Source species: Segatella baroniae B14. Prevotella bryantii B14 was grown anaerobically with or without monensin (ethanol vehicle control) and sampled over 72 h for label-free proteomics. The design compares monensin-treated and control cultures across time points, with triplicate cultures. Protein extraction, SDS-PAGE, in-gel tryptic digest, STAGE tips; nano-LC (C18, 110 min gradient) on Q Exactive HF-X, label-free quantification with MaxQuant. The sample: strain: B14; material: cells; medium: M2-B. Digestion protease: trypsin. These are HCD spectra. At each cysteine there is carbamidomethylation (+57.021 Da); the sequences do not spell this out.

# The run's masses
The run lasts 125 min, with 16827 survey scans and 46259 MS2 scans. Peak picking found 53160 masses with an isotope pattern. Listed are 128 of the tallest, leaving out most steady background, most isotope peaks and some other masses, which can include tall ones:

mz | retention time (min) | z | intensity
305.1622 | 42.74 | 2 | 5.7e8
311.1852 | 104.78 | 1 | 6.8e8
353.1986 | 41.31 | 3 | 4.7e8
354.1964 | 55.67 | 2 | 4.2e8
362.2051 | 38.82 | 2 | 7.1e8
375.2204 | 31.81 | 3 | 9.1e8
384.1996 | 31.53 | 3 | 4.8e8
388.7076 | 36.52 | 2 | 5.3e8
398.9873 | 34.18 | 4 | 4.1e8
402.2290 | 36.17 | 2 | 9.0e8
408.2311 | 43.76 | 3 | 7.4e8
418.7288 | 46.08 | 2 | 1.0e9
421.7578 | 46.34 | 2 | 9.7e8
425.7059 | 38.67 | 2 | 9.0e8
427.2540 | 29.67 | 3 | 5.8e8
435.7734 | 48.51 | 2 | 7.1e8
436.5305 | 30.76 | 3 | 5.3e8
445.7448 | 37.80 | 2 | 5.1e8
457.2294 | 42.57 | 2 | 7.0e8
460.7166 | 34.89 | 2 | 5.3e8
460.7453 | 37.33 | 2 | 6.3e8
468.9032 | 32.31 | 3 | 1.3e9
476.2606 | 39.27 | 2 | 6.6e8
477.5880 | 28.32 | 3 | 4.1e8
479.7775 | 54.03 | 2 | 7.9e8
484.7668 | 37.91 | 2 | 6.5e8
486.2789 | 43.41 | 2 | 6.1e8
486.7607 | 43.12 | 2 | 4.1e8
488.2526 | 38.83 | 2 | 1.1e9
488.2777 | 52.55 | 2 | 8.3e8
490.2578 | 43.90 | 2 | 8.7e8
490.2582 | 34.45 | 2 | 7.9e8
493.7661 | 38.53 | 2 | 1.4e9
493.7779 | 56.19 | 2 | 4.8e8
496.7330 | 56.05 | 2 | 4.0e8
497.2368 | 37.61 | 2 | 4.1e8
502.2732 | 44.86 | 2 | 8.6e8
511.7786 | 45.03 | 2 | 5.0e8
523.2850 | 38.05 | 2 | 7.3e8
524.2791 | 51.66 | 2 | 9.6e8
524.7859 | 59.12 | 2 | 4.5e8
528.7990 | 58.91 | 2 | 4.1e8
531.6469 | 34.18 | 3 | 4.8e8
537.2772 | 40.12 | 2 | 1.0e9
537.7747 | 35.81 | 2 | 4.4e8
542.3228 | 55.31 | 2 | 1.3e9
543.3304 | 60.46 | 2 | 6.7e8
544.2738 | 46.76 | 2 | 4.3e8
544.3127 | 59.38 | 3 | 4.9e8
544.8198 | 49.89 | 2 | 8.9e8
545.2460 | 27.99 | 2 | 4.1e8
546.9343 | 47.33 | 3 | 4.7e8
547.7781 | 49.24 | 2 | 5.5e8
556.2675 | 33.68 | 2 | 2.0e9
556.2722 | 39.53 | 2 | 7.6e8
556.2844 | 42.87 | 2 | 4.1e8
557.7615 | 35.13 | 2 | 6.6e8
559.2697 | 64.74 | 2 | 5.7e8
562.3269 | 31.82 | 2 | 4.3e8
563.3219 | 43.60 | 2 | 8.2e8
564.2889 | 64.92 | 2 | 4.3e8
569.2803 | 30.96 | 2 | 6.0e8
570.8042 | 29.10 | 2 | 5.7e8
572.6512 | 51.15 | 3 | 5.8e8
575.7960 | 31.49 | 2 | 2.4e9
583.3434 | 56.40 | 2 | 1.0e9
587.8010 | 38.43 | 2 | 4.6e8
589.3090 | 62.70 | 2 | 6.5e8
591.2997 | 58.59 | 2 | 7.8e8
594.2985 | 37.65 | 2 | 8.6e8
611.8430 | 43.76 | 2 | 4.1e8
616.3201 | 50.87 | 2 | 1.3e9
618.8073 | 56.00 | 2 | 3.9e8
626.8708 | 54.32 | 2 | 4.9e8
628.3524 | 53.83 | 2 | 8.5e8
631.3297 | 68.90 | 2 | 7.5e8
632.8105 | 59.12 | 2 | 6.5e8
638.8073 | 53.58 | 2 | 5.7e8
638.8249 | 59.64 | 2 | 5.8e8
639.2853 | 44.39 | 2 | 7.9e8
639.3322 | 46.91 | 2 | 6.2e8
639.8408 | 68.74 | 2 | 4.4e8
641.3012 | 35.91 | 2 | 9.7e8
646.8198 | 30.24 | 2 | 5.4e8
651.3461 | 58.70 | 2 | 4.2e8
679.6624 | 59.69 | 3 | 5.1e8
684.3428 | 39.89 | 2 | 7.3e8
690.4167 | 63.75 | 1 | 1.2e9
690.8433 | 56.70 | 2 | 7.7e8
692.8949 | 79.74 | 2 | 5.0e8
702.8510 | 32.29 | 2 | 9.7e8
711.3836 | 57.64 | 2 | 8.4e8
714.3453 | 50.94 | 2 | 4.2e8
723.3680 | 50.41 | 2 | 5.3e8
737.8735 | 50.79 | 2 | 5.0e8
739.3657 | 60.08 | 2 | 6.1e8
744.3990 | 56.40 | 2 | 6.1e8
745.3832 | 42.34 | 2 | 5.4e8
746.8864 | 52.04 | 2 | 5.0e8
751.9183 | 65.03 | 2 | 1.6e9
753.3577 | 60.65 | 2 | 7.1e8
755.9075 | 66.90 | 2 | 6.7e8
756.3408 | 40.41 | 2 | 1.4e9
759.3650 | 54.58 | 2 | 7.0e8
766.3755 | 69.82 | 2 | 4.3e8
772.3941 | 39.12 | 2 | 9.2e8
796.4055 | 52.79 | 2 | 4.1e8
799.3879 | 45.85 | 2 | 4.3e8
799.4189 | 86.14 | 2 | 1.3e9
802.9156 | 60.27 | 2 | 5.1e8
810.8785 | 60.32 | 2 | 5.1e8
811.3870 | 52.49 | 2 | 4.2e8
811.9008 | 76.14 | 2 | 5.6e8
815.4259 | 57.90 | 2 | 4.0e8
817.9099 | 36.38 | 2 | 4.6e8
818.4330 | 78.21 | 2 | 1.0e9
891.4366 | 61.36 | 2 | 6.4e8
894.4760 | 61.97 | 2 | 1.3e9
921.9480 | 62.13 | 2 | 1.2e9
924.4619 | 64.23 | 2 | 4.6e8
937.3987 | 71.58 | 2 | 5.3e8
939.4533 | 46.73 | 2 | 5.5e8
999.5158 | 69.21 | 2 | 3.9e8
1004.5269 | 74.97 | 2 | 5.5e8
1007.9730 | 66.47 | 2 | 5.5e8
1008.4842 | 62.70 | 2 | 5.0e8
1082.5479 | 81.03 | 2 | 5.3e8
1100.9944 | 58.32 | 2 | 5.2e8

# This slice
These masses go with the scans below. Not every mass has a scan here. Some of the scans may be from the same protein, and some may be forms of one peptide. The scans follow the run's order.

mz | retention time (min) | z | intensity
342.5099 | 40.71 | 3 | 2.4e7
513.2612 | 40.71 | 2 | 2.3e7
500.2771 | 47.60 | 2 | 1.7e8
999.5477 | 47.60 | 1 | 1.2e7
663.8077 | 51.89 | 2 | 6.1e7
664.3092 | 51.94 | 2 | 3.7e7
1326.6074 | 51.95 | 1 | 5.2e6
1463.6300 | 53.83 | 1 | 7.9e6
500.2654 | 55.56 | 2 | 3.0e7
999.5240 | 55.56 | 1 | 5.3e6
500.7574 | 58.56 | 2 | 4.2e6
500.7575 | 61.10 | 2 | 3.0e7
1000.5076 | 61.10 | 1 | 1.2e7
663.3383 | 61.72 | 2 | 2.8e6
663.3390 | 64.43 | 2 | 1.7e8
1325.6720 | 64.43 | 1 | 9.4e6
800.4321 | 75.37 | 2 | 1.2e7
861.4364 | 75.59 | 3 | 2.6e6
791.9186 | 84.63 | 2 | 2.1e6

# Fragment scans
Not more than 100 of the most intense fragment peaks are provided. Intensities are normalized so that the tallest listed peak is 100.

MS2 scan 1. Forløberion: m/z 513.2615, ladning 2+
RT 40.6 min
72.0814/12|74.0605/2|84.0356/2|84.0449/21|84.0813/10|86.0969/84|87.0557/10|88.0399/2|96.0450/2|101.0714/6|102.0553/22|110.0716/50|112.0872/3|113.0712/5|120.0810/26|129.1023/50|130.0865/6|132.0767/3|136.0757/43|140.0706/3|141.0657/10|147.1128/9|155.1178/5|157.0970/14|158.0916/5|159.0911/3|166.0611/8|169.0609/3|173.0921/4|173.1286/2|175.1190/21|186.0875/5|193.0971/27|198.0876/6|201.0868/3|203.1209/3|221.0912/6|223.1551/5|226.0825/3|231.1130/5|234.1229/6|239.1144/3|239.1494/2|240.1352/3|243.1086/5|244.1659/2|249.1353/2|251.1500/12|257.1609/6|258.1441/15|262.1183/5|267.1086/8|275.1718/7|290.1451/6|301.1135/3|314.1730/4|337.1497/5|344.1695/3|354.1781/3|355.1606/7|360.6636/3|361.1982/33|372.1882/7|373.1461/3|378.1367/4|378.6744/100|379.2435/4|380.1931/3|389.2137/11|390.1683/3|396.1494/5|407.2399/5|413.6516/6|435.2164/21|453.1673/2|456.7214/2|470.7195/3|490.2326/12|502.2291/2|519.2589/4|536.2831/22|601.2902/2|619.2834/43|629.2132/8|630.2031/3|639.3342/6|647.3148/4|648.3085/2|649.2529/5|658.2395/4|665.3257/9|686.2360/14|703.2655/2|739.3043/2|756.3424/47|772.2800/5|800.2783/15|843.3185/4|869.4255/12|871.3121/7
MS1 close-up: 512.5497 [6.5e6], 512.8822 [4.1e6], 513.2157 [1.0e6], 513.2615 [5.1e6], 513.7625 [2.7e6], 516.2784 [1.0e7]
Plausible peptides:
1. GVIHEEWR (high)
Annotation: 72.08 (imm(V)) | 84.04 (imm(E-H2O)) | 86.10 (imm(L/I)) | 102.06 (imm(E)) | 110.07 (imm(H)) | 112.09 (imm(R-NH3)) | 129.10 (a2) | 157.10 (b2) | 158.09 (y1-NH3) | 159.09 (imm(W)) | 175.12 (y1) | 223.16 (internal IH-CO) | 239.11 (internal HE-CO) | 251.15 (internal IH) | 267.11 (internal HE) | 344.17 (y2-NH3) | 361.20 (y2) | 378.67 (y5 2+) | 379.24 (a4) | 380.19 (internal IHE) | 396.15 (internal HEE) | 407.24 (b4) | 435.22 (y6 2+) | 536.28 (b5) | 619.28 (y4) | 647.31 (b6-H2O) | 665.33 (b6) | 756.34 (y5) | 869.43 (y6)

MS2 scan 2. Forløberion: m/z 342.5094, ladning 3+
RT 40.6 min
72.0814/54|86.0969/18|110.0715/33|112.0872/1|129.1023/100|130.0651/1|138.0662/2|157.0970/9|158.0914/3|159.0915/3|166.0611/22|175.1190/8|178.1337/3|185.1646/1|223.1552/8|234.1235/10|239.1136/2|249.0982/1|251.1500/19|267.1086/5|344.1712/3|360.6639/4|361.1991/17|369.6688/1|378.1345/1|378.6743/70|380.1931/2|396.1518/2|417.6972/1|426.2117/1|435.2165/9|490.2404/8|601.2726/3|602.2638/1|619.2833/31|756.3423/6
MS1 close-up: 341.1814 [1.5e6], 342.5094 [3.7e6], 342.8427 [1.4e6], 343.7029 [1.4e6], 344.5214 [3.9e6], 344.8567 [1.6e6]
Same neutral mass as scan 1, in a different charge state and at about the same time. Recurring here: scan 1's b2, y1, y2, y4, y5, y5 2+ and y6 2+.
Plausible peptides:
1. GVIHEEWR (high)
Annotation: 72.08 (imm(V)) | 86.10 (imm(L/I)) | 110.07 (imm(H)) | 112.09 (imm(R-NH3)) | 129.10 (a2) | 157.10 (b2) | 158.09 (y1-NH3) | 159.09 (imm(W)) | 175.12 (y1) | 223.16 (internal IH-CO) | 239.11 (internal HE-CO) | 249.10 (internal HE-H2O) | 251.15 (internal IH) | 267.11 (internal HE) | 344.17 (y2-NH3) | 361.20 (y2) | 369.67 (y5-H2O 2+) | 378.67 (y5 2+) | 380.19 (internal IHE) | 396.15 (internal HEE) | 435.22 (y6 2+) | 490.24 (y3) | 601.27 (y4-H2O) | 619.28 (y4) | 756.34 (y5)

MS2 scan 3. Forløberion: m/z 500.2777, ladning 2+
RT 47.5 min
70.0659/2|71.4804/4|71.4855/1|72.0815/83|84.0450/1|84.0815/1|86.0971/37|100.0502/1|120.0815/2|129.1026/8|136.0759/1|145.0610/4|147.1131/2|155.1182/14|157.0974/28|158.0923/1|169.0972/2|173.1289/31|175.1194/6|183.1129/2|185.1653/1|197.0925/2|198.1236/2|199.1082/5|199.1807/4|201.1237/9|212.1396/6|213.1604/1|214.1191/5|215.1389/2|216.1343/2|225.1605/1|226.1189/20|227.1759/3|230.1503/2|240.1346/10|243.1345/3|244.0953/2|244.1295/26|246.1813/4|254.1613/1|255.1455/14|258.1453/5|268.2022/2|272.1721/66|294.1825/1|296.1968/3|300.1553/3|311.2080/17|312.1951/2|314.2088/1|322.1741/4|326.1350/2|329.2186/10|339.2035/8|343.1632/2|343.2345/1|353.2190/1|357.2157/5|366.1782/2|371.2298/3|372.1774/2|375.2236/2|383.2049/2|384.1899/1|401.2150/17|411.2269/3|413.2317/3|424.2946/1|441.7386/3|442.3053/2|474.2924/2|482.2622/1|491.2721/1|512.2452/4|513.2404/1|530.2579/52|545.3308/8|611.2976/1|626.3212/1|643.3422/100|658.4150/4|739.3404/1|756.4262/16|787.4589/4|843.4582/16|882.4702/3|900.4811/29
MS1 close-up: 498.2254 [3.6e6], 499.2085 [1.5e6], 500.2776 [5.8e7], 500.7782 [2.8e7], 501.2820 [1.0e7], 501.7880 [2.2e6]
Plausible peptides:
1. VGSILEEPR (high)
Annotation: 70.07 (imm(P)) | 72.08 (imm(V)) | 84.05 (imm(E-H2O)) | 86.10 (imm(L/I)) | 129.10 (a2) | 145.06 (internal GS) | 157.10 (b2) | 158.09 (y1-NH3) | 173.13 (internal SI-CO) | 175.12 (y1) | 183.11 (internal SI-H2O) | 199.18 (internal IL-CO) | 201.12 (internal SI) | 215.14 (internal LE-CO) | 216.13 (a3) | 226.12 (b3-H2O) | 227.18 (internal IL) | 240.13 (internal GSI-H2O) | 243.13 (internal LE) | 244.13 (b3) | 254.16 (y2-H2O) | 255.15 (y2-NH3) | 258.15 (internal GSI) | 272.17 (y2) | 296.20 (internal SIL-H2O) | 314.21 (internal SIL) | 322.17 (y5 2+) | 329.22 (a4) | 339.20 (b4-H2O) | 357.22 (b4) | 371.23 (internal GSIL) | 372.18 (internal LEE) | 383.20 (y3-H2O) | 384.19 (y3-NH3) | 401.22 (y3) | 413.23 (y7-H2O 2+) | 441.74 (y8-H2O 2+) | 491.27 (precursor-H2O 2+) | 512.25 (y4-H2O) | 530.26 (y4) | 626.32 (y5-NH3) | 643.34 (y5) | 756.43 (y6) | 843.46 (y7) | 882.47 (y8-H2O) | 900.48 (y8)
Probable co-eluting peptide: VNELAVEVK/2 at m/z 500.79, with 147.11 (y1) | 214.12 (b2) | 246.18 (y2) | 343.16 (b3) | 375.22 (y3) | 474.29 (y4) | 545.33 (y5) | 658.42 (y6) | 787.46 (y7)

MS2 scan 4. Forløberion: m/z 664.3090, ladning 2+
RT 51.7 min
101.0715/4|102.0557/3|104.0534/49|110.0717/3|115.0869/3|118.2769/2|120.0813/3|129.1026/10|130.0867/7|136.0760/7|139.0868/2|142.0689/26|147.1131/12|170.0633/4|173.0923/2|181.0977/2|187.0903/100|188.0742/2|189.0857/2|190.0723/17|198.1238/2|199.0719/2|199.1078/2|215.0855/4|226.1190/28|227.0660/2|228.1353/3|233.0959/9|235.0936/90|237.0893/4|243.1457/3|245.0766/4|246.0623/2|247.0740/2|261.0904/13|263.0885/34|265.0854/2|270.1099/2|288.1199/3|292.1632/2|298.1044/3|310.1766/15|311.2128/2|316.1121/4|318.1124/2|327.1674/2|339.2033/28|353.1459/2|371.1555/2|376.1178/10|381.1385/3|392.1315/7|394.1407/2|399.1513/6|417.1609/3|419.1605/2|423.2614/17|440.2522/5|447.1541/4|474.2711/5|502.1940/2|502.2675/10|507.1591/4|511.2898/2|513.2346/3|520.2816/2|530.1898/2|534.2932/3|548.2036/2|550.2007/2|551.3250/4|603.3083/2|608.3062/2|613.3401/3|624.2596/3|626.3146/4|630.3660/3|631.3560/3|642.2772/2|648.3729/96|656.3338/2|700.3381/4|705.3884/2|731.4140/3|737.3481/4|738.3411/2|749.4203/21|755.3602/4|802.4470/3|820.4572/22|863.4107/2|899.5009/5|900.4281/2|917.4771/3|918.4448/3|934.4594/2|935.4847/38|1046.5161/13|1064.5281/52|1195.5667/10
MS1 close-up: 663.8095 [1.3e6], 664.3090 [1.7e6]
Plausible peptides:
1. MMEDATPQLYK isolated at M+1 (high)
Annotation: 101.07 (imm(Q)) | 102.06 (imm(E)) | 104.05 (imm(M)) | 129.10 (y1-H2O) | 130.09 (y1-NH3) | 136.08 (imm(Y)) | 147.11 (y1) | 173.09 (internal AT) | 181.10 (internal TP-H2O) | 198.12 (internal PQ-CO) | 199.11 (internal TP) | 226.12 (internal PQ) | 233.10 (internal ME-CO) | 235.09 (a2) | 245.08 (b2-H2O) | 261.09 (internal ME) | 263.09 (b2) | 270.11 (internal DAT-H2O) | 288.12 (internal DAT) | 298.10 (internal EDA-H2O) | 310.18 (y2) | 316.11 (internal EDA) | 327.17 (internal TPQ) | 339.20 (internal PQL) | 376.12 (internal MED) | 392.13 (b3) | 417.16 (internal EDAT) | 423.26 (y3) | 440.25 (internal TPQL) | 447.15 (internal MEDA) | 502.27 (internal PQLY) | 507.16 (b4) | 534.29 (y4-NH3) | 551.33 (y4) | 648.37 (y5) | 731.41 (y6-H2O) | 749.42 (y6) | 802.45 (y7-H2O) | 820.46 (y7) | 917.48 (y8-H2O) | 935.48 (y8) | 1046.52 (y9-H2O) | 1064.53 (y9) | 1195.57 (y10)

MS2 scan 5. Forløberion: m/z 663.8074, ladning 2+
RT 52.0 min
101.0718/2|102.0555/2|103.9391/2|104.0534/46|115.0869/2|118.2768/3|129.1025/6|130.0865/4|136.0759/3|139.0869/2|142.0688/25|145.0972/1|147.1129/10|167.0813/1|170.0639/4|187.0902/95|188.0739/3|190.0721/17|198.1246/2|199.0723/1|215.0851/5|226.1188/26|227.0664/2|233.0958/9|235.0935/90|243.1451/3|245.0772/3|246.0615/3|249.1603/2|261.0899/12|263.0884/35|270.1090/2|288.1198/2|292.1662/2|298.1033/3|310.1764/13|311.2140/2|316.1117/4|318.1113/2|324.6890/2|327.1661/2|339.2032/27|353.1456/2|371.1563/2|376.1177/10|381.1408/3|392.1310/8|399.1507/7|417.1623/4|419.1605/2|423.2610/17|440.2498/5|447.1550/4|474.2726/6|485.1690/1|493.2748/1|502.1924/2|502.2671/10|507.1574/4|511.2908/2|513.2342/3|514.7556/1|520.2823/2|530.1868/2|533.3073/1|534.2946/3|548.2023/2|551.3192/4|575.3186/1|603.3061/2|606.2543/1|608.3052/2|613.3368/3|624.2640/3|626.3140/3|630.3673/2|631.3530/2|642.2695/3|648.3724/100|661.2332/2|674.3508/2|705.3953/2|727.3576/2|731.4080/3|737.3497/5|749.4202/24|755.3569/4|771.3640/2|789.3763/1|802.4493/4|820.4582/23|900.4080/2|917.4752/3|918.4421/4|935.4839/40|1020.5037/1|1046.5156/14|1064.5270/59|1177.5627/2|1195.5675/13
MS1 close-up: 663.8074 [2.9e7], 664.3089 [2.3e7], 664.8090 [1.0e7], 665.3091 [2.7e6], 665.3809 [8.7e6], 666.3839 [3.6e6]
Plausible peptides:
1. MMEDATPQLYK (high)
Annotation: 101.07 (imm(Q)) | 102.06 (imm(E)) | 104.05 (imm(M)) | 129.10 (y1-H2O) | 130.09 (y1-NH3) | 136.08 (imm(Y)) | 147.11 (y1) | 198.12 (internal PQ-CO) | 226.12 (internal PQ) | 233.10 (internal ME-CO) | 235.09 (a2) | 245.08 (b2-H2O) | 261.09 (internal ME) | 263.09 (b2) | 270.11 (internal DAT-H2O) | 288.12 (internal DAT) | 292.17 (y2-H2O) | 298.10 (internal EDA-H2O) | 310.18 (y2) | 316.11 (internal EDA) | 324.69 (y5 2+) | 327.17 (internal TPQ) | 339.20 (internal PQL) | 376.12 (internal MED) | 392.13 (b3) | 417.16 (internal EDAT) | 423.26 (y3) | 440.25 (internal TPQL) | 447.16 (internal MEDA) | 502.27 (internal PQLY) | 507.16 (b4) | 533.31 (y4-H2O) | 534.29 (y4-NH3) | 551.32 (y4) | 648.37 (y5) | 661.23 (b6-H2O) | 731.41 (y6-H2O) | 749.42 (y6) | 802.45 (y7-H2O) | 820.46 (y7) | 917.48 (y8-H2O) | 935.48 (y8) | 1046.52 (y9-H2O) | 1064.53 (y9) | 1177.56 (y10-H2O) | 1195.57 (y10)

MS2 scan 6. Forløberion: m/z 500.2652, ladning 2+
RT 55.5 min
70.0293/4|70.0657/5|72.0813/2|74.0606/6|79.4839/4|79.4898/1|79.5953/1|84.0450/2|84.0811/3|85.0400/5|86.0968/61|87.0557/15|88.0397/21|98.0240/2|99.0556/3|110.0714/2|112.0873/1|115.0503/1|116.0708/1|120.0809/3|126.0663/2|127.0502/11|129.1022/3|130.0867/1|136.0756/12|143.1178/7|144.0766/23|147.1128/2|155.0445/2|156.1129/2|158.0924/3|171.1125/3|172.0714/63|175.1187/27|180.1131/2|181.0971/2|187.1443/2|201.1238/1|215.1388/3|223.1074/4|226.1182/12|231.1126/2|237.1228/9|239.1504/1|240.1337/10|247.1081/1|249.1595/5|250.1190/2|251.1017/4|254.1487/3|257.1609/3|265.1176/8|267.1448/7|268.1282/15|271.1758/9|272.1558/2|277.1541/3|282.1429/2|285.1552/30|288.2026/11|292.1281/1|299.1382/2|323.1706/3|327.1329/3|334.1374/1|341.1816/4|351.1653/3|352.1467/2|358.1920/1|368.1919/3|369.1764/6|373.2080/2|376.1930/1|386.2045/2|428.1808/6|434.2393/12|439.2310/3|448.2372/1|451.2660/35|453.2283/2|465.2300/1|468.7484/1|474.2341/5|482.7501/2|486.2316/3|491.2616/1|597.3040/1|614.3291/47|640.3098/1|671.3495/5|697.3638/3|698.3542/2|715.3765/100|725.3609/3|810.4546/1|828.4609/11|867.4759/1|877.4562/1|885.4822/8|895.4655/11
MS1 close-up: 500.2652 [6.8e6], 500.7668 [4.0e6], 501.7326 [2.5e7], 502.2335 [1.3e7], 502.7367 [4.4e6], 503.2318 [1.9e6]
Plausible peptides:
1. NGLTYYIR (high)
Annotation: 74.06 (imm(T)) | 86.10 (imm(L/I)) | 87.06 (a1) | 112.09 (imm(R-NH3)) | 136.08 (imm(Y)) | 143.12 (internal GL-CO) | 144.08 (a2) | 155.04 (b2-NH3) | 158.09 (y1-NH3) | 171.11 (internal GL) | 172.07 (b2) | 175.12 (y1) | 187.14 (internal LT-CO) | 215.14 (internal LT) | 237.12 (internal TY-CO) | 247.11 (internal TY-H2O) | 249.16 (internal YI-CO) | 257.16 (a3) | 265.12 (internal TY) | 267.14 (b3-H2O) | 268.13 (b3-NH3) | 271.18 (y2-NH3) | 277.15 (internal YI) | 285.16 (b3) | 288.20 (y2) | 299.14 (internal YY-CO) | 327.13 (internal YY) | 358.19 (y5 2+) | 368.19 (b4-H2O) | 369.18 (b4-NH3) | 386.20 (b4) | 428.18 (internal TYY) | 434.24 (y3-NH3) | 451.27 (y3) | 491.26 (precursor-H2O 2+) | 597.30 (y4-NH3) | 614.33 (y4) | 697.36 (y5-H2O) | 698.35 (y5-NH3) | 715.38 (y5) | 810.45 (y6-H2O) | 828.46 (y6) | 867.48 (y7-H2O) | 885.48 (y7)

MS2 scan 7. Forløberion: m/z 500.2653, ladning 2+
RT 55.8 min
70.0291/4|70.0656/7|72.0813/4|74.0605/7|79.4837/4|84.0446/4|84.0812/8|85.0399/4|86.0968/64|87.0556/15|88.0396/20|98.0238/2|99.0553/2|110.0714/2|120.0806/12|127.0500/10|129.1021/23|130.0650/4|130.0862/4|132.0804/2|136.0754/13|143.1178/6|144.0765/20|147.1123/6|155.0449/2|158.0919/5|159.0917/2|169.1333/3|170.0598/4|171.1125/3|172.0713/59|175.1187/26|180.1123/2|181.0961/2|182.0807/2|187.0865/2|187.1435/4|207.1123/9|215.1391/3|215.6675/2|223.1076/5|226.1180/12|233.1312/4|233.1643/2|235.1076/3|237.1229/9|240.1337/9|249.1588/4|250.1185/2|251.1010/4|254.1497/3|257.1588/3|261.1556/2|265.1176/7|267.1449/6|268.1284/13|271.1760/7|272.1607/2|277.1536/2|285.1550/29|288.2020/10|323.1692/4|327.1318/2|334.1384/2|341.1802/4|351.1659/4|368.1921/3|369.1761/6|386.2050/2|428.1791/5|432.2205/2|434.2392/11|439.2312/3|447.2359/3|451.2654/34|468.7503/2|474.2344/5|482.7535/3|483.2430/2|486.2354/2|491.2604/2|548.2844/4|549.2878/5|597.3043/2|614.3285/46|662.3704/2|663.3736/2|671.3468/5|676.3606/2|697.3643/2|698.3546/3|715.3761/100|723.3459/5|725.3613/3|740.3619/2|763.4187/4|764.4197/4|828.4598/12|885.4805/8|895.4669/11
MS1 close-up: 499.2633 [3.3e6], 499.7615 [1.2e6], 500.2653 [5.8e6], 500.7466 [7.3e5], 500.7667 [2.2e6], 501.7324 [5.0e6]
The same precursor as scan 6 and at about the same time. Shared peaks include scan 6's b4, y1, y2, y3, y4, y5, y6 and y7.
Plausible peptides:
1. NGLTYYIR (high)
Annotation: 74.06 (imm(T)) | 86.10 (imm(L/I)) | 87.06 (a1) | 136.08 (imm(Y)) | 143.12 (internal GL-CO) | 144.08 (a2) | 155.04 (b2-NH3) | 158.09 (y1-NH3) | 171.11 (internal GL) | 172.07 (b2) | 175.12 (y1) | 187.14 (internal LT-CO) | 215.14 (internal LT) | 237.12 (internal TY-CO) | 249.16 (internal YI-CO) | 254.15 (internal GLT-H2O) | 257.16 (a3) | 265.12 (internal TY) | 267.14 (b3-H2O) | 268.13 (b3-NH3) | 271.18 (y2-NH3) | 272.16 (internal GLT) | 277.15 (internal YI) | 285.16 (b3) | 288.20 (y2) | 327.13 (internal YY) | 368.19 (b4-H2O) | 369.18 (b4-NH3) | 386.21 (b4) | 428.18 (internal TYY) | 434.24 (y3-NH3) | 451.27 (y3) | 491.26 (precursor-H2O 2+) | 597.30 (y4-NH3) | 614.33 (y4) | 697.36 (y5-H2O) | 698.35 (y5-NH3) | 715.38 (y5) | 828.46 (y6) | 885.48 (y7)

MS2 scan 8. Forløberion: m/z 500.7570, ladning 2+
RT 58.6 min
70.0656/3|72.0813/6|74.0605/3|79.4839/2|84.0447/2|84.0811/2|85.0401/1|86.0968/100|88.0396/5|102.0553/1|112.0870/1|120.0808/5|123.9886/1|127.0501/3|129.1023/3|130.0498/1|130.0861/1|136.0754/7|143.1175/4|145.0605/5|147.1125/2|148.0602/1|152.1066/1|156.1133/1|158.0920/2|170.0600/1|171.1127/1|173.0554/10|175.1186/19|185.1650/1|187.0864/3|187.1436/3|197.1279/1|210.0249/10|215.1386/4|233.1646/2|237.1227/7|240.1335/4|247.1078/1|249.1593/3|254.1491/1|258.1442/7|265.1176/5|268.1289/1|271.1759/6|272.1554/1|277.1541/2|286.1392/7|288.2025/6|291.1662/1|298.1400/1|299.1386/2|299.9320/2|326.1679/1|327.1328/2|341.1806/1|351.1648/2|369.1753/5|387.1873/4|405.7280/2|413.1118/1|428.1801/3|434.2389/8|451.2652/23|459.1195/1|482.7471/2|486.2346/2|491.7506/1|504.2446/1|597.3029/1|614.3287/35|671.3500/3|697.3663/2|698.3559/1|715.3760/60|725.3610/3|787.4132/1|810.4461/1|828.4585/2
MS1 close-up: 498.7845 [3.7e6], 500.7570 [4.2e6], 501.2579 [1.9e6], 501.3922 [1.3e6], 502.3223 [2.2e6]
Relative to scan 7, this peptide measures about 0.98 Da heavier. The peaks in common include scan 7's y1, y2, y3, y4, y5 and y6. Shifted by that mass: that scan's b2 to 173.06, b3 to 286.14, b4 to 387.19.
Plausible peptides:
1. N[Deamidated]GLTYYIR (high)
Annotation: 74.06 (imm(T)) | 86.10 (imm(L/I)) | 88.04 (a1) | 112.09 (imm(R-NH3)) | 136.08 (imm(Y)) | 143.12 (internal GL-CO) | 145.06 (a2) | 158.09 (y1-NH3) | 171.11 (internal GL) | 173.06 (b2) | 175.12 (y1) | 187.14 (internal LT-CO) | 197.13 (internal LT-H2O) | 215.14 (internal LT) | 237.12 (internal TY-CO) | 247.11 (internal TY-H2O) | 249.16 (internal YI-CO) | 258.14 (a3) | 265.12 (internal TY) | 268.13 (b3-H2O) | 271.18 (y2-NH3) | 277.15 (internal YI) | 286.14 (b3) | 288.20 (y2) | 299.14 (internal YY-CO) | 327.13 (internal YY) | 369.18 (b4-H2O) | 387.19 (b4) | 405.73 (y6-H2O 2+) | 428.18 (internal TYY) | 434.24 (y3-NH3) | 451.27 (y3) | 491.75 (precursor-H2O 2+) | 597.30 (y4-NH3) | 614.33 (y4) | 697.37 (y5-H2O) | 698.36 (y5-NH3) | 715.38 (y5) | 810.45 (y6-H2O) | 828.46 (y6)

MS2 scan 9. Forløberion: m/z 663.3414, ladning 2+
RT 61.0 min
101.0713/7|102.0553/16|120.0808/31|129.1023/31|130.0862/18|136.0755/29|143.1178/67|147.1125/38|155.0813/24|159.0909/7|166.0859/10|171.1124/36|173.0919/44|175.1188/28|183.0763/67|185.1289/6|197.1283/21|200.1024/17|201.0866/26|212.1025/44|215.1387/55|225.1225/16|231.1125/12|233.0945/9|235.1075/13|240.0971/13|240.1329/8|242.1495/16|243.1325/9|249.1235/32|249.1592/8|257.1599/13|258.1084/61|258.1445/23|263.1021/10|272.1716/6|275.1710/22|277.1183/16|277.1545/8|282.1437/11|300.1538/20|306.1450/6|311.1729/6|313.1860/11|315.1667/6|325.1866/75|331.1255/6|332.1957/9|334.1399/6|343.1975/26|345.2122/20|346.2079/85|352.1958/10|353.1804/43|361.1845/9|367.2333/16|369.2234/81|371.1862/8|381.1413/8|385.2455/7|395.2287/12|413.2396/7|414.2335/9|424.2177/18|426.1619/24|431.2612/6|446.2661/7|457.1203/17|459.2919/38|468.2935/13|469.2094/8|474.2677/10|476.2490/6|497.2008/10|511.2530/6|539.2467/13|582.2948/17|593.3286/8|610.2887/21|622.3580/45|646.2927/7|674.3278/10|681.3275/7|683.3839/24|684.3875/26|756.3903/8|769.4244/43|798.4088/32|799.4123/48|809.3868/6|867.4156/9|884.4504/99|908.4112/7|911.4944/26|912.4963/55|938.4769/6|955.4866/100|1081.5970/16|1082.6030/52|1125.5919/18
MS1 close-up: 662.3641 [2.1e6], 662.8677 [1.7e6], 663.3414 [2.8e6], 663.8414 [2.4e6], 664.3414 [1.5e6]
Plausible peptides:
1. EAGLADFYIAQK (high)
Annotation: 101.07 (imm(Q)) | 102.06 (a1) | 120.08 (imm(F)) | 129.10 (y1-H2O) | 130.09 (y1-NH3) | 136.08 (imm(Y)) | 143.12 (internal GL-CO) | 147.11 (y1) | 171.11 (internal GL) | 173.09 (a2) | 183.08 (b2-H2O) | 185.13 (internal LA) | 200.10 (internal AQ) | 201.09 (b2) | 235.11 (internal DF-CO) | 240.10 (b3-H2O) | 242.15 (internal AGL) | 249.16 (internal YI-CO) | 257.16 (y2-H2O) | 258.11 (b3) | 258.14 (y2-NH3) | 263.10 (internal DF) | 275.17 (y2) | 277.15 (internal YI) | 300.15 (internal LAD) | 313.19 (internal IAQ) | 334.14 (internal ADF) | 346.21 (y3) | 353.18 (b4-H2O) | 424.22 (b5-H2O) | 426.16 (internal DFY) | 459.29 (y4) | 476.25 (internal YIAQ) | 497.20 (internal ADFY) | 539.25 (b6-H2O) | 622.36 (y5) | 769.42 (y6) | 867.42 (y7-NH3) | 884.45 (y7) | 955.49 (y8) | 1125.59 (y10)

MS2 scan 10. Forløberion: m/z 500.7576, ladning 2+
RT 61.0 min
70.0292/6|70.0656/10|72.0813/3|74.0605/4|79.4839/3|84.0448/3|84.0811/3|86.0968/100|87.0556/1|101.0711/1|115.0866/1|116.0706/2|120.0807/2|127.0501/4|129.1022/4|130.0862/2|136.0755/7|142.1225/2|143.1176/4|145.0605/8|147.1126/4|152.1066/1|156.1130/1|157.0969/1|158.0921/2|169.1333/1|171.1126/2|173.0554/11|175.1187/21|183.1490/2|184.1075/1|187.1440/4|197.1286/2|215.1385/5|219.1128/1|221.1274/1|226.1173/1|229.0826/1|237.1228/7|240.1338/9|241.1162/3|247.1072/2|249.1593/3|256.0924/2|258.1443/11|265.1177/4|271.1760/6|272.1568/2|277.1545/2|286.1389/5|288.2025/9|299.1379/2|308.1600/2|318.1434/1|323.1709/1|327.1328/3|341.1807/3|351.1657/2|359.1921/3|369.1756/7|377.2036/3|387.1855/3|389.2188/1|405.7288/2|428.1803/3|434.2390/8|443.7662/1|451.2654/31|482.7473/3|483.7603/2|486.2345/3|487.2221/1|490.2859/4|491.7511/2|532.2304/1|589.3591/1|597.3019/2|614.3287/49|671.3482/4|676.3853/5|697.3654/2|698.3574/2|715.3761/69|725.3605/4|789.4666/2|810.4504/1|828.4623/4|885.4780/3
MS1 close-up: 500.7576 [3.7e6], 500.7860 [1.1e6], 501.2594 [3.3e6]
Same precursor as scan 8, but 2 min later. The peaks in common include that scan's b3, b4, y1, y2, y3, y4, y5 and y6.
Plausible peptides:
1. N[Deamidated]GLTYYIR (high)
Annotation: 74.06 (imm(T)) | 86.10 (imm(L/I)) | 136.08 (imm(Y)) | 143.12 (internal GL-CO) | 145.06 (a2) | 158.09 (y1-NH3) | 171.11 (internal GL) | 173.06 (b2) | 175.12 (y1) | 187.14 (internal LT-CO) | 197.13 (internal LT-H2O) | 215.14 (internal LT) | 237.12 (internal TY-CO) | 247.11 (internal TY-H2O) | 249.16 (internal YI-CO) | 258.14 (a3) | 265.12 (internal TY) | 271.18 (y2-NH3) | 277.15 (internal YI) | 286.14 (b3) | 288.20 (y2) | 299.14 (internal YY-CO) | 327.13 (internal YY) | 359.19 (a4) | 369.18 (b4-H2O) | 387.19 (b4) | 405.73 (y6-H2O 2+) | 428.18 (internal TYY) | 434.24 (y3-NH3) | 451.27 (y3) | 491.75 (precursor-H2O 2+) | 597.30 (y4-NH3) | 614.33 (y4) | 697.37 (y5-H2O) | 715.38 (y5) | 810.45 (y6-H2O) | 828.46 (y6) | 885.48 (y7)

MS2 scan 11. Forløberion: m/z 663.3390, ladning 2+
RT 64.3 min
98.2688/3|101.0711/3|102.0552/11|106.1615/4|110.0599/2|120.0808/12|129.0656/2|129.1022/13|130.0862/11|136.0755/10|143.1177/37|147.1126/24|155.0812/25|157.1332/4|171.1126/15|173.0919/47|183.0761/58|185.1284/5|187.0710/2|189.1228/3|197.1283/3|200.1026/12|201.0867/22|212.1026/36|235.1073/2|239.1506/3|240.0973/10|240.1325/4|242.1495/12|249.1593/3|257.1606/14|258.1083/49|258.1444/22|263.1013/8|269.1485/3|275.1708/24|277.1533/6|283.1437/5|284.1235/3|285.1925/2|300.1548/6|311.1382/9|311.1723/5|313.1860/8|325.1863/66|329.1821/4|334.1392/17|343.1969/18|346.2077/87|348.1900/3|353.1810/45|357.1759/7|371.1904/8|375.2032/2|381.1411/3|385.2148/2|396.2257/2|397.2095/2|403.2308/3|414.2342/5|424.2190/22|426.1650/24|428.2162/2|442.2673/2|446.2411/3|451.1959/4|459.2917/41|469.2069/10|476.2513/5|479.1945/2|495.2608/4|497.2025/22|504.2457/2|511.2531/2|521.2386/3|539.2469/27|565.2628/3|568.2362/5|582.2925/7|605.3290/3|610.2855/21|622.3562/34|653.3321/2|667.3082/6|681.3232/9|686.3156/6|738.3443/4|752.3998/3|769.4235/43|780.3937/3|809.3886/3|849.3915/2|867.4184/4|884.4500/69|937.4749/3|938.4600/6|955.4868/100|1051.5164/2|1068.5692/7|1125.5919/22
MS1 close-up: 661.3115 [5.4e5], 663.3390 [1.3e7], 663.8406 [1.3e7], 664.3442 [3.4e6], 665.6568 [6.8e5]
The same precursor as scan 9, but 3 min later. Shared peaks include scan 9's y2, y3, y4, y5, y6, y7, y8 and y10.
Plausible peptides:
1. EAGLADFYIAQK (high)
Annotation: 101.07 (imm(Q)) | 102.06 (a1) | 120.08 (imm(F)) | 129.07 (internal AG) | 129.10 (y1-H2O) | 130.09 (y1-NH3) | 136.08 (imm(Y)) | 143.12 (internal GL-CO) | 147.11 (y1) | 157.13 (internal LA-CO) | 171.11 (internal GL) | 173.09 (a2) | 183.08 (b2-H2O) | 185.13 (internal LA) | 187.07 (internal AD) | 200.10 (internal AQ) | 201.09 (b2) | 235.11 (internal DF-CO) | 240.10 (b3-H2O) | 242.15 (internal AGL) | 249.16 (internal YI-CO) | 257.16 (y2-H2O) | 258.11 (b3) | 258.14 (y2-NH3) | 263.10 (internal DF) | 275.17 (y2) | 277.15 (internal YI) | 283.14 (internal FY-CO) | 300.15 (internal LAD) | 311.14 (internal FY) | 313.19 (internal IAQ) | 329.18 (y3-NH3) | 334.14 (internal ADF) | 343.20 (a4) | 346.21 (y3) | 348.19 (internal YIA) | 353.18 (b4-H2O) | 357.18 (internal GLAD) | 371.19 (b4) | 385.21 (y6 2+) | 424.22 (b5-H2O) | 426.17 (internal DFY) | 442.27 (y4-NH3) | 459.29 (y4) | 476.25 (internal YIAQ) | 495.26 (internal FYIA) | 497.20 (internal ADFY) | 539.25 (b6-H2O) | 605.33 (y5-NH3) | 622.36 (y5) | 686.32 (b7-H2O) | 752.40 (y6-NH3) | 769.42 (y6) | 867.42 (y7-NH3) | 884.45 (y7) | 937.47 (y8-H2O) | 938.46 (y8-NH3) | 955.49 (y8) | 1051.52 (b10) | 1068.57 (y9) | 1125.59 (y10)

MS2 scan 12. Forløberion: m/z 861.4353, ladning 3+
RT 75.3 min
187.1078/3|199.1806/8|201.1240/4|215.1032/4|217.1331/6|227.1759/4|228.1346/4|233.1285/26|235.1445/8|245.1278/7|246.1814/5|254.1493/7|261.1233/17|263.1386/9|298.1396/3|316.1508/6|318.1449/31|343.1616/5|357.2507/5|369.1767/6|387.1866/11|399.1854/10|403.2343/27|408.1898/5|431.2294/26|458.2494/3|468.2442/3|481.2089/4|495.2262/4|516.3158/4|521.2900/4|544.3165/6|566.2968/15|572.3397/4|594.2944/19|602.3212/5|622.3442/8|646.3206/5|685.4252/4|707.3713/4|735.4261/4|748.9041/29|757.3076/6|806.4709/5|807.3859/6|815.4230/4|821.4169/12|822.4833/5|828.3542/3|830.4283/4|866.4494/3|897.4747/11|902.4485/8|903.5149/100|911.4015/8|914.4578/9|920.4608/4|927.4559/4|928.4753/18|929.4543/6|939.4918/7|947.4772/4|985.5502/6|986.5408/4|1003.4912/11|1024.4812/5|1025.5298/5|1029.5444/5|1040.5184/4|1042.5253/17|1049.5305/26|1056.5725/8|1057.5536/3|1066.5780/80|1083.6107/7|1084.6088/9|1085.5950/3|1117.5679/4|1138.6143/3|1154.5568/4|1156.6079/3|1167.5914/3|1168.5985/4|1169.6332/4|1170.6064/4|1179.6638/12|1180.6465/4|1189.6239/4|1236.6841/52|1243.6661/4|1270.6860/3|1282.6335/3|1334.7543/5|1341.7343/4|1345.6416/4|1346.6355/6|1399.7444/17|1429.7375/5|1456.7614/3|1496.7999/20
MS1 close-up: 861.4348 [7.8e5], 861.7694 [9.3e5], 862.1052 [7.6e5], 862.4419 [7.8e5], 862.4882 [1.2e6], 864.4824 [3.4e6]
Plausible peptides:
1. FGANLNAYTSIDETVYHIGSAPIK isolated at M+1 (low)
2. FGANLN[Deamidated]AYTSIDETVYHIGSAPIK (very low)
The 1 Da shift has two readings: isotope or deamidation.
Annotation (first sequence): 357.25 (y3) | 403.23 (y8-NH3 2+) | 572.34 (y6) | 685.43 (y7) | 815.42 (y15 2+) | 822.48 (y8) | 947.48 (y17 2+) | 985.55 (y9) | 1084.61 (y10) | 1429.74 (y13)

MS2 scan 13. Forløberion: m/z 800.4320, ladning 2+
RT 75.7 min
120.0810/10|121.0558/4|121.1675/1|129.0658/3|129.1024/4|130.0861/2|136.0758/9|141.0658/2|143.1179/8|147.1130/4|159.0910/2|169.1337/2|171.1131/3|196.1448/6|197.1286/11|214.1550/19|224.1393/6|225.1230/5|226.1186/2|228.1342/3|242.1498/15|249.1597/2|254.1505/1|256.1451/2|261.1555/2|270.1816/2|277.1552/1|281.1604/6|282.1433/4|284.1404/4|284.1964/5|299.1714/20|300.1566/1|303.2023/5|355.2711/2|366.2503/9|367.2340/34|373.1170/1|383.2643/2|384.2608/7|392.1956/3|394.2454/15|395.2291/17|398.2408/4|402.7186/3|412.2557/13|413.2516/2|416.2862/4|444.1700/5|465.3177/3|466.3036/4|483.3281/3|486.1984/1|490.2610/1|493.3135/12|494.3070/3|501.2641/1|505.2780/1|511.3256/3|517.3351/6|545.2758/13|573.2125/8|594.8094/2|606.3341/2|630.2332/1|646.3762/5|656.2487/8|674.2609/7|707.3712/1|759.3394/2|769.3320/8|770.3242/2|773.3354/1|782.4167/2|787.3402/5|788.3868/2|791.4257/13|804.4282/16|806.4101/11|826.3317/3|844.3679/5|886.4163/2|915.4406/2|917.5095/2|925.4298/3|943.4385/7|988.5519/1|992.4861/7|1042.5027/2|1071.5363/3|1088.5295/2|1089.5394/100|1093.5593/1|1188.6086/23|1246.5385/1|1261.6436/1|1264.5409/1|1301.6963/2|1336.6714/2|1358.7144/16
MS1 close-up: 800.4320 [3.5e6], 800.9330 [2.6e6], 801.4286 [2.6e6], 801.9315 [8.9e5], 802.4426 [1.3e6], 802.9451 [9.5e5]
Plausible peptides:
1. QLGIVPWCETIGVK (high)
Annotation: 129.10 (y1-H2O) | 130.09 (y1-NH3) | 143.12 (internal LG-CO) | 147.11 (y1) | 159.09 (imm(W)) | 169.13 (internal VP-CO) | 171.11 (internal LG) | 197.13 (internal VP) | 214.16 (a2) | 224.14 (b2-H2O) | 225.12 (b2-NH3) | 242.15 (b2) | 256.15 (internal PW-CO) | 270.18 (internal GIV) | 281.16 (b3-H2O) | 282.14 (b3-NH3) | 284.14 (internal PW) | 284.20 (internal LGI) | 299.17 (b3) | 303.20 (y3) | 367.23 (internal GIVP) | 383.26 (internal LGIV) | 384.26 (a4) | 394.25 (b4-H2O) | 395.23 (b4-NH3) | 412.26 (b4) | 416.29 (y4) | 444.17 (internal PWC) | 483.33 (a5) | 493.31 (b5-H2O) | 511.33 (b5) | 517.34 (y5) | 545.28 (y9 2+) | 573.21 (internal PWCE) | 594.81 (y10 2+) | 646.38 (y6) | 674.26 (internal PWCET) | 787.34 (internal PWCETI) | 791.43 (precursor-H2O 2+) | 806.41 (y7) | 992.49 (y8) | 1071.54 (y9-H2O) | 1089.54 (y9) | 1188.61 (y10) | 1301.70 (y11) | 1336.67 (b12-H2O) | 1358.71 (y12)

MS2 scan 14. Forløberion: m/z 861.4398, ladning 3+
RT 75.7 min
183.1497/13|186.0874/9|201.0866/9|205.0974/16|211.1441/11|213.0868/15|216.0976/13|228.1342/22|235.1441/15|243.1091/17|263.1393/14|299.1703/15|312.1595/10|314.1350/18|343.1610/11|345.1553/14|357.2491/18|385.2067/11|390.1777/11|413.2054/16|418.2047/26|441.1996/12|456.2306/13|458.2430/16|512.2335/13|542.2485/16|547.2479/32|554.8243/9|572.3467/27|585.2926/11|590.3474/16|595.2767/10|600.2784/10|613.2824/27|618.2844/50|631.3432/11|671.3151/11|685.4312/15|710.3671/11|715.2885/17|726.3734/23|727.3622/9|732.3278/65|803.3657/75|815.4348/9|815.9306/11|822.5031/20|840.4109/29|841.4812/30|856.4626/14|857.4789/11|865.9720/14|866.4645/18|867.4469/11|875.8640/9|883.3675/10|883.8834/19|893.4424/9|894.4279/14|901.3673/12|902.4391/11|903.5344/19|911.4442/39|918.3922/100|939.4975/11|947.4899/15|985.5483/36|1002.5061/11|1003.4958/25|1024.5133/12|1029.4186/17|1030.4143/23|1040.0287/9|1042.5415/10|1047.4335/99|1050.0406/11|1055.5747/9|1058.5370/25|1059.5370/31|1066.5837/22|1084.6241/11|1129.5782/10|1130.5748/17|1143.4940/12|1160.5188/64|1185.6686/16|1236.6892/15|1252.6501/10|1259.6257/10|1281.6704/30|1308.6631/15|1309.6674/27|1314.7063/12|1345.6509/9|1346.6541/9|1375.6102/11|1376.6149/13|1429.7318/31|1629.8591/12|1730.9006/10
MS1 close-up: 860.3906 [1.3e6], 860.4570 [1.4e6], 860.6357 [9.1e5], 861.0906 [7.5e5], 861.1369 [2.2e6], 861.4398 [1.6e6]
Plausible peptides:
1. FGANLNAYTSIDETVYHIGSAPIK isolated at M+1 (high)
Annotation: 205.10 (b2) | 357.25 (y3) | 390.18 (b4) | 572.35 (y6) | 600.28 (b6-NH3) | 671.32 (b7-NH3) | 685.43 (y7) | 815.43 (y15 2+) | 815.93 (y15 2+ 13C) | 822.50 (y8) | 865.97 (y16 2+) | 947.49 (y17 2+) | 985.55 (y9) | 1040.03 (y19 2+) | 1084.62 (y10) | 1185.67 (y11) | 1314.71 (y12) | 1429.73 (y13) | 1629.86 (y15) | 1730.90 (y16)

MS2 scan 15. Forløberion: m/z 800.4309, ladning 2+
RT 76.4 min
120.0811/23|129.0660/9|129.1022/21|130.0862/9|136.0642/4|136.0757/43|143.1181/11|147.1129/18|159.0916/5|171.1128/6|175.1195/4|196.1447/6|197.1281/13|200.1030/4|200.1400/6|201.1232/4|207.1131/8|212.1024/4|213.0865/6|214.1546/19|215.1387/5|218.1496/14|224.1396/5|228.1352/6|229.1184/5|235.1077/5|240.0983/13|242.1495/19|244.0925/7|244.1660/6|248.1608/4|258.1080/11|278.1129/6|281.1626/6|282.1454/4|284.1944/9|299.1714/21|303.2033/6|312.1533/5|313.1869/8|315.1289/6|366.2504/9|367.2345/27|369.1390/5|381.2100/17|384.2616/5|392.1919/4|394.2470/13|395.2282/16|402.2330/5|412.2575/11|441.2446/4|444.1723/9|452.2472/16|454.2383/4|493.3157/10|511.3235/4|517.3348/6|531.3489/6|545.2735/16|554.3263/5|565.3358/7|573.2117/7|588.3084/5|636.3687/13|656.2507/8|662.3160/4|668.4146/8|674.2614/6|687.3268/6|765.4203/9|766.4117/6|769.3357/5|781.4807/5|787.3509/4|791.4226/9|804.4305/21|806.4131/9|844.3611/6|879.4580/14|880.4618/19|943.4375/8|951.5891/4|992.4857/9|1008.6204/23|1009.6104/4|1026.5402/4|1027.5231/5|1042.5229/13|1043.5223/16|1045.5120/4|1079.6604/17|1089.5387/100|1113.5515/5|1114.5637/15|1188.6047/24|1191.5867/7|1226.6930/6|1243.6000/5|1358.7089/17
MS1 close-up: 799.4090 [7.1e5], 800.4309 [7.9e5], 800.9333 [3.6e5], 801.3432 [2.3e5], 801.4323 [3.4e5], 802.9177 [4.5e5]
Same precursor as scan 13. Recurring here: scan 13's y3, y5, y7, y8, y9, y9 2+, y10 and y12.
Plausible peptides:
1. QLGIVPWCETIGVK (high)
Annotation: 129.10 (y1-H2O) | 130.09 (y1-NH3) | 147.11 (y1) | 159.09 (imm(W)) | 214.15 (a2) | 224.14 (b2-H2O) | 242.15 (b2) | 281.16 (b3-H2O) | 282.15 (b3-NH3) | 284.19 (internal LGI) | 299.17 (b3) | 303.20 (y3) | 367.23 (internal GIVP) | 384.26 (a4) | 394.25 (b4-H2O) | 395.23 (b4-NH3) | 412.26 (b4) | 444.17 (internal PWC) | 493.32 (b5-H2O) | 511.32 (b5) | 517.33 (y5) | 545.27 (y9 2+) | 573.21 (internal PWCE) | 674.26 (internal PWCET) | 791.42 (precursor-H2O 2+) | 806.41 (y7) | 992.49 (y8) | 1089.54 (y9) | 1188.60 (y10) | 1358.71 (y12)

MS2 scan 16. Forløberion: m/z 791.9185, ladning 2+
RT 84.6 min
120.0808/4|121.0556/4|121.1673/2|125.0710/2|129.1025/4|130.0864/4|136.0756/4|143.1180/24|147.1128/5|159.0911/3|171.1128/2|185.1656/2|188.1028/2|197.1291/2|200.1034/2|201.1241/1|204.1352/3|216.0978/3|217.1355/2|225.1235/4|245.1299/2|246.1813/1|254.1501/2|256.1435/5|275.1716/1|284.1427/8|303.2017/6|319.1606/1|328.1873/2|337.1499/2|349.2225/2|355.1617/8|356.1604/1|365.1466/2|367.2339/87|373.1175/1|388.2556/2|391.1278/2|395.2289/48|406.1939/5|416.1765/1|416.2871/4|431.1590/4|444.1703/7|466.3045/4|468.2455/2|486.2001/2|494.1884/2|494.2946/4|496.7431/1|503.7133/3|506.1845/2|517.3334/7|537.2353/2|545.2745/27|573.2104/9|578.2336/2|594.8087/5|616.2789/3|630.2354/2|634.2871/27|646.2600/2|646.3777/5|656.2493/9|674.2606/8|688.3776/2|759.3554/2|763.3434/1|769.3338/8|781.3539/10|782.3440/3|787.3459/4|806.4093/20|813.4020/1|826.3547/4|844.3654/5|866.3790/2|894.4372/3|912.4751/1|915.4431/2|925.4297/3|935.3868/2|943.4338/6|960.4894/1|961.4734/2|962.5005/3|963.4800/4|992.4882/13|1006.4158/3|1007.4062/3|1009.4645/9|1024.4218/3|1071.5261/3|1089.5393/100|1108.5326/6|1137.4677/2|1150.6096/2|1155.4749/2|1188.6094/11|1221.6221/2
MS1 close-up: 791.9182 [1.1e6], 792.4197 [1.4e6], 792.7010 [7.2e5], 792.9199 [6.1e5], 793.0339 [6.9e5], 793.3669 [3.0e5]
Against scan 15, the neutral mass is about 17.02 Da lighter. Shared peaks include that scan's y1, y3, y5, y7, y8, y9, y9 2+ and y10. Shifted by that mass: that scan's b2 to 225.12, b4 to 395.23, b5 to 494.29.
Plausible peptides:
1. [Gln->pyro-Glu]-QLGIVPWCETIGVK (high)
Annotation: 129.10 (y1-H2O) | 130.09 (y1-NH3) | 143.12 (internal LG-CO) | 147.11 (y1) | 159.09 (imm(W)) | 171.11 (internal LG) | 197.13 (a2) | 225.12 (b2) | 246.18 (y2) | 254.15 (a3) | 303.20 (y3) | 367.23 (a4) | 373.12 (internal CET-H2O) | 391.13 (internal CET) | 395.23 (b4) | 416.29 (y4) | 444.17 (internal PWC) | 466.30 (a5) | 494.29 (b5) | 496.74 (y8 2+) | 517.33 (y5) | 545.27 (y9 2+) | 573.21 (internal PWCE) | 594.81 (y10 2+) | 646.38 (y6) | 674.26 (internal PWCET) | 787.35 (internal PWCETI) | 806.41 (y7) | 992.49 (y8) | 1071.53 (y9-H2O) | 1089.54 (y9) | 1188.61 (y10)
Probable co-eluting peptide: NTTGSGYNASAMLVDLFPMSDGK/3 at m/z 792.70, with 204.14 (y2) | 216.10 (b2) | 319.16 (y3) | 406.19 (y4) | 537.24 (y5) | 634.29 (y6) | 781.35 (y7) | 894.44 (y8) | 1009.46 (y9) | 1108.53 (y10) | 1155.47 (b12) | 1221.62 (y11)

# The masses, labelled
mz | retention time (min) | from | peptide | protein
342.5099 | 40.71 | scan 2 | GVIHEEWR | Peptidase, M16 family (D8DUF2)
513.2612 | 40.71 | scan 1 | GVIHEEWR | Peptidase, M16 family (D8DUF2)
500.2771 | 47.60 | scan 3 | VGSILEEPR | Peptidase, M16 family (D8DUF2)
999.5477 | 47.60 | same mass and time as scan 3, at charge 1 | VGSILEEPR | Peptidase, M16 family (D8DUF2)
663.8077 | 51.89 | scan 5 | MMEDATPQLYK | Peptidase, M16 family (D8DUF2)
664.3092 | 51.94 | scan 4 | MMEDATPQLYK isolated at M+1 | Peptidase, M16 family (D8DUF2)
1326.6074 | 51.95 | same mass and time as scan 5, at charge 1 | MMEDATPQLYK | Peptidase, M16 family (D8DUF2)
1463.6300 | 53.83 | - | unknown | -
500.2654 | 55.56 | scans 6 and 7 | NGLTYYIR | Peptidase, M16 family (D8DUF2)
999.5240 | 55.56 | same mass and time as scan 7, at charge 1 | NGLTYYIR | Peptidase, M16 family (D8DUF2)
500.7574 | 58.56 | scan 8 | N[Deamidated]GLTYYIR | Peptidase, M16 family (D8DUF2)
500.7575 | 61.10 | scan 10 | N[Deamidated]GLTYYIR | Peptidase, M16 family (D8DUF2)
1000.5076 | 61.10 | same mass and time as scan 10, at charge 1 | N[Deamidated]GLTYYIR | Peptidase, M16 family (D8DUF2)
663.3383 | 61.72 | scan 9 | EAGLADFYIAQK | Peptidase, M16 family (D8DUF2)
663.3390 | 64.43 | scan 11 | EAGLADFYIAQK | Peptidase, M16 family (D8DUF2)
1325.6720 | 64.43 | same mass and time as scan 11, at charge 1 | EAGLADFYIAQK | Peptidase, M16 family (D8DUF2)
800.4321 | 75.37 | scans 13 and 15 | QLGIVPWCETIGVK | Peptidase, M16 family (D8DUF2)
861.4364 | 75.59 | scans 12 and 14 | FGANLNAYTSIDETVYHIGSAPIK isolated at M+1 | Peptidase, M16 family (D8DUF2)
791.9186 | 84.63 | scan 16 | [Gln->pyro-Glu]-QLGIVPWCETIGVK | Peptidase, M16 family (D8DUF2)

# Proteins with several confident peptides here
- Scans 1, 2, 3, 4, 5, 6, 7, 8, 9, 10, 11, 12, 13, 14, 15 and 16: 7 peptides of Peptidase, M16 family (PBR_0432, D8DUF2, Segatella baroniae). These scans cover residues 31-38, 43-63, 88-125, 156-163 and 174-184 of its 940 residues.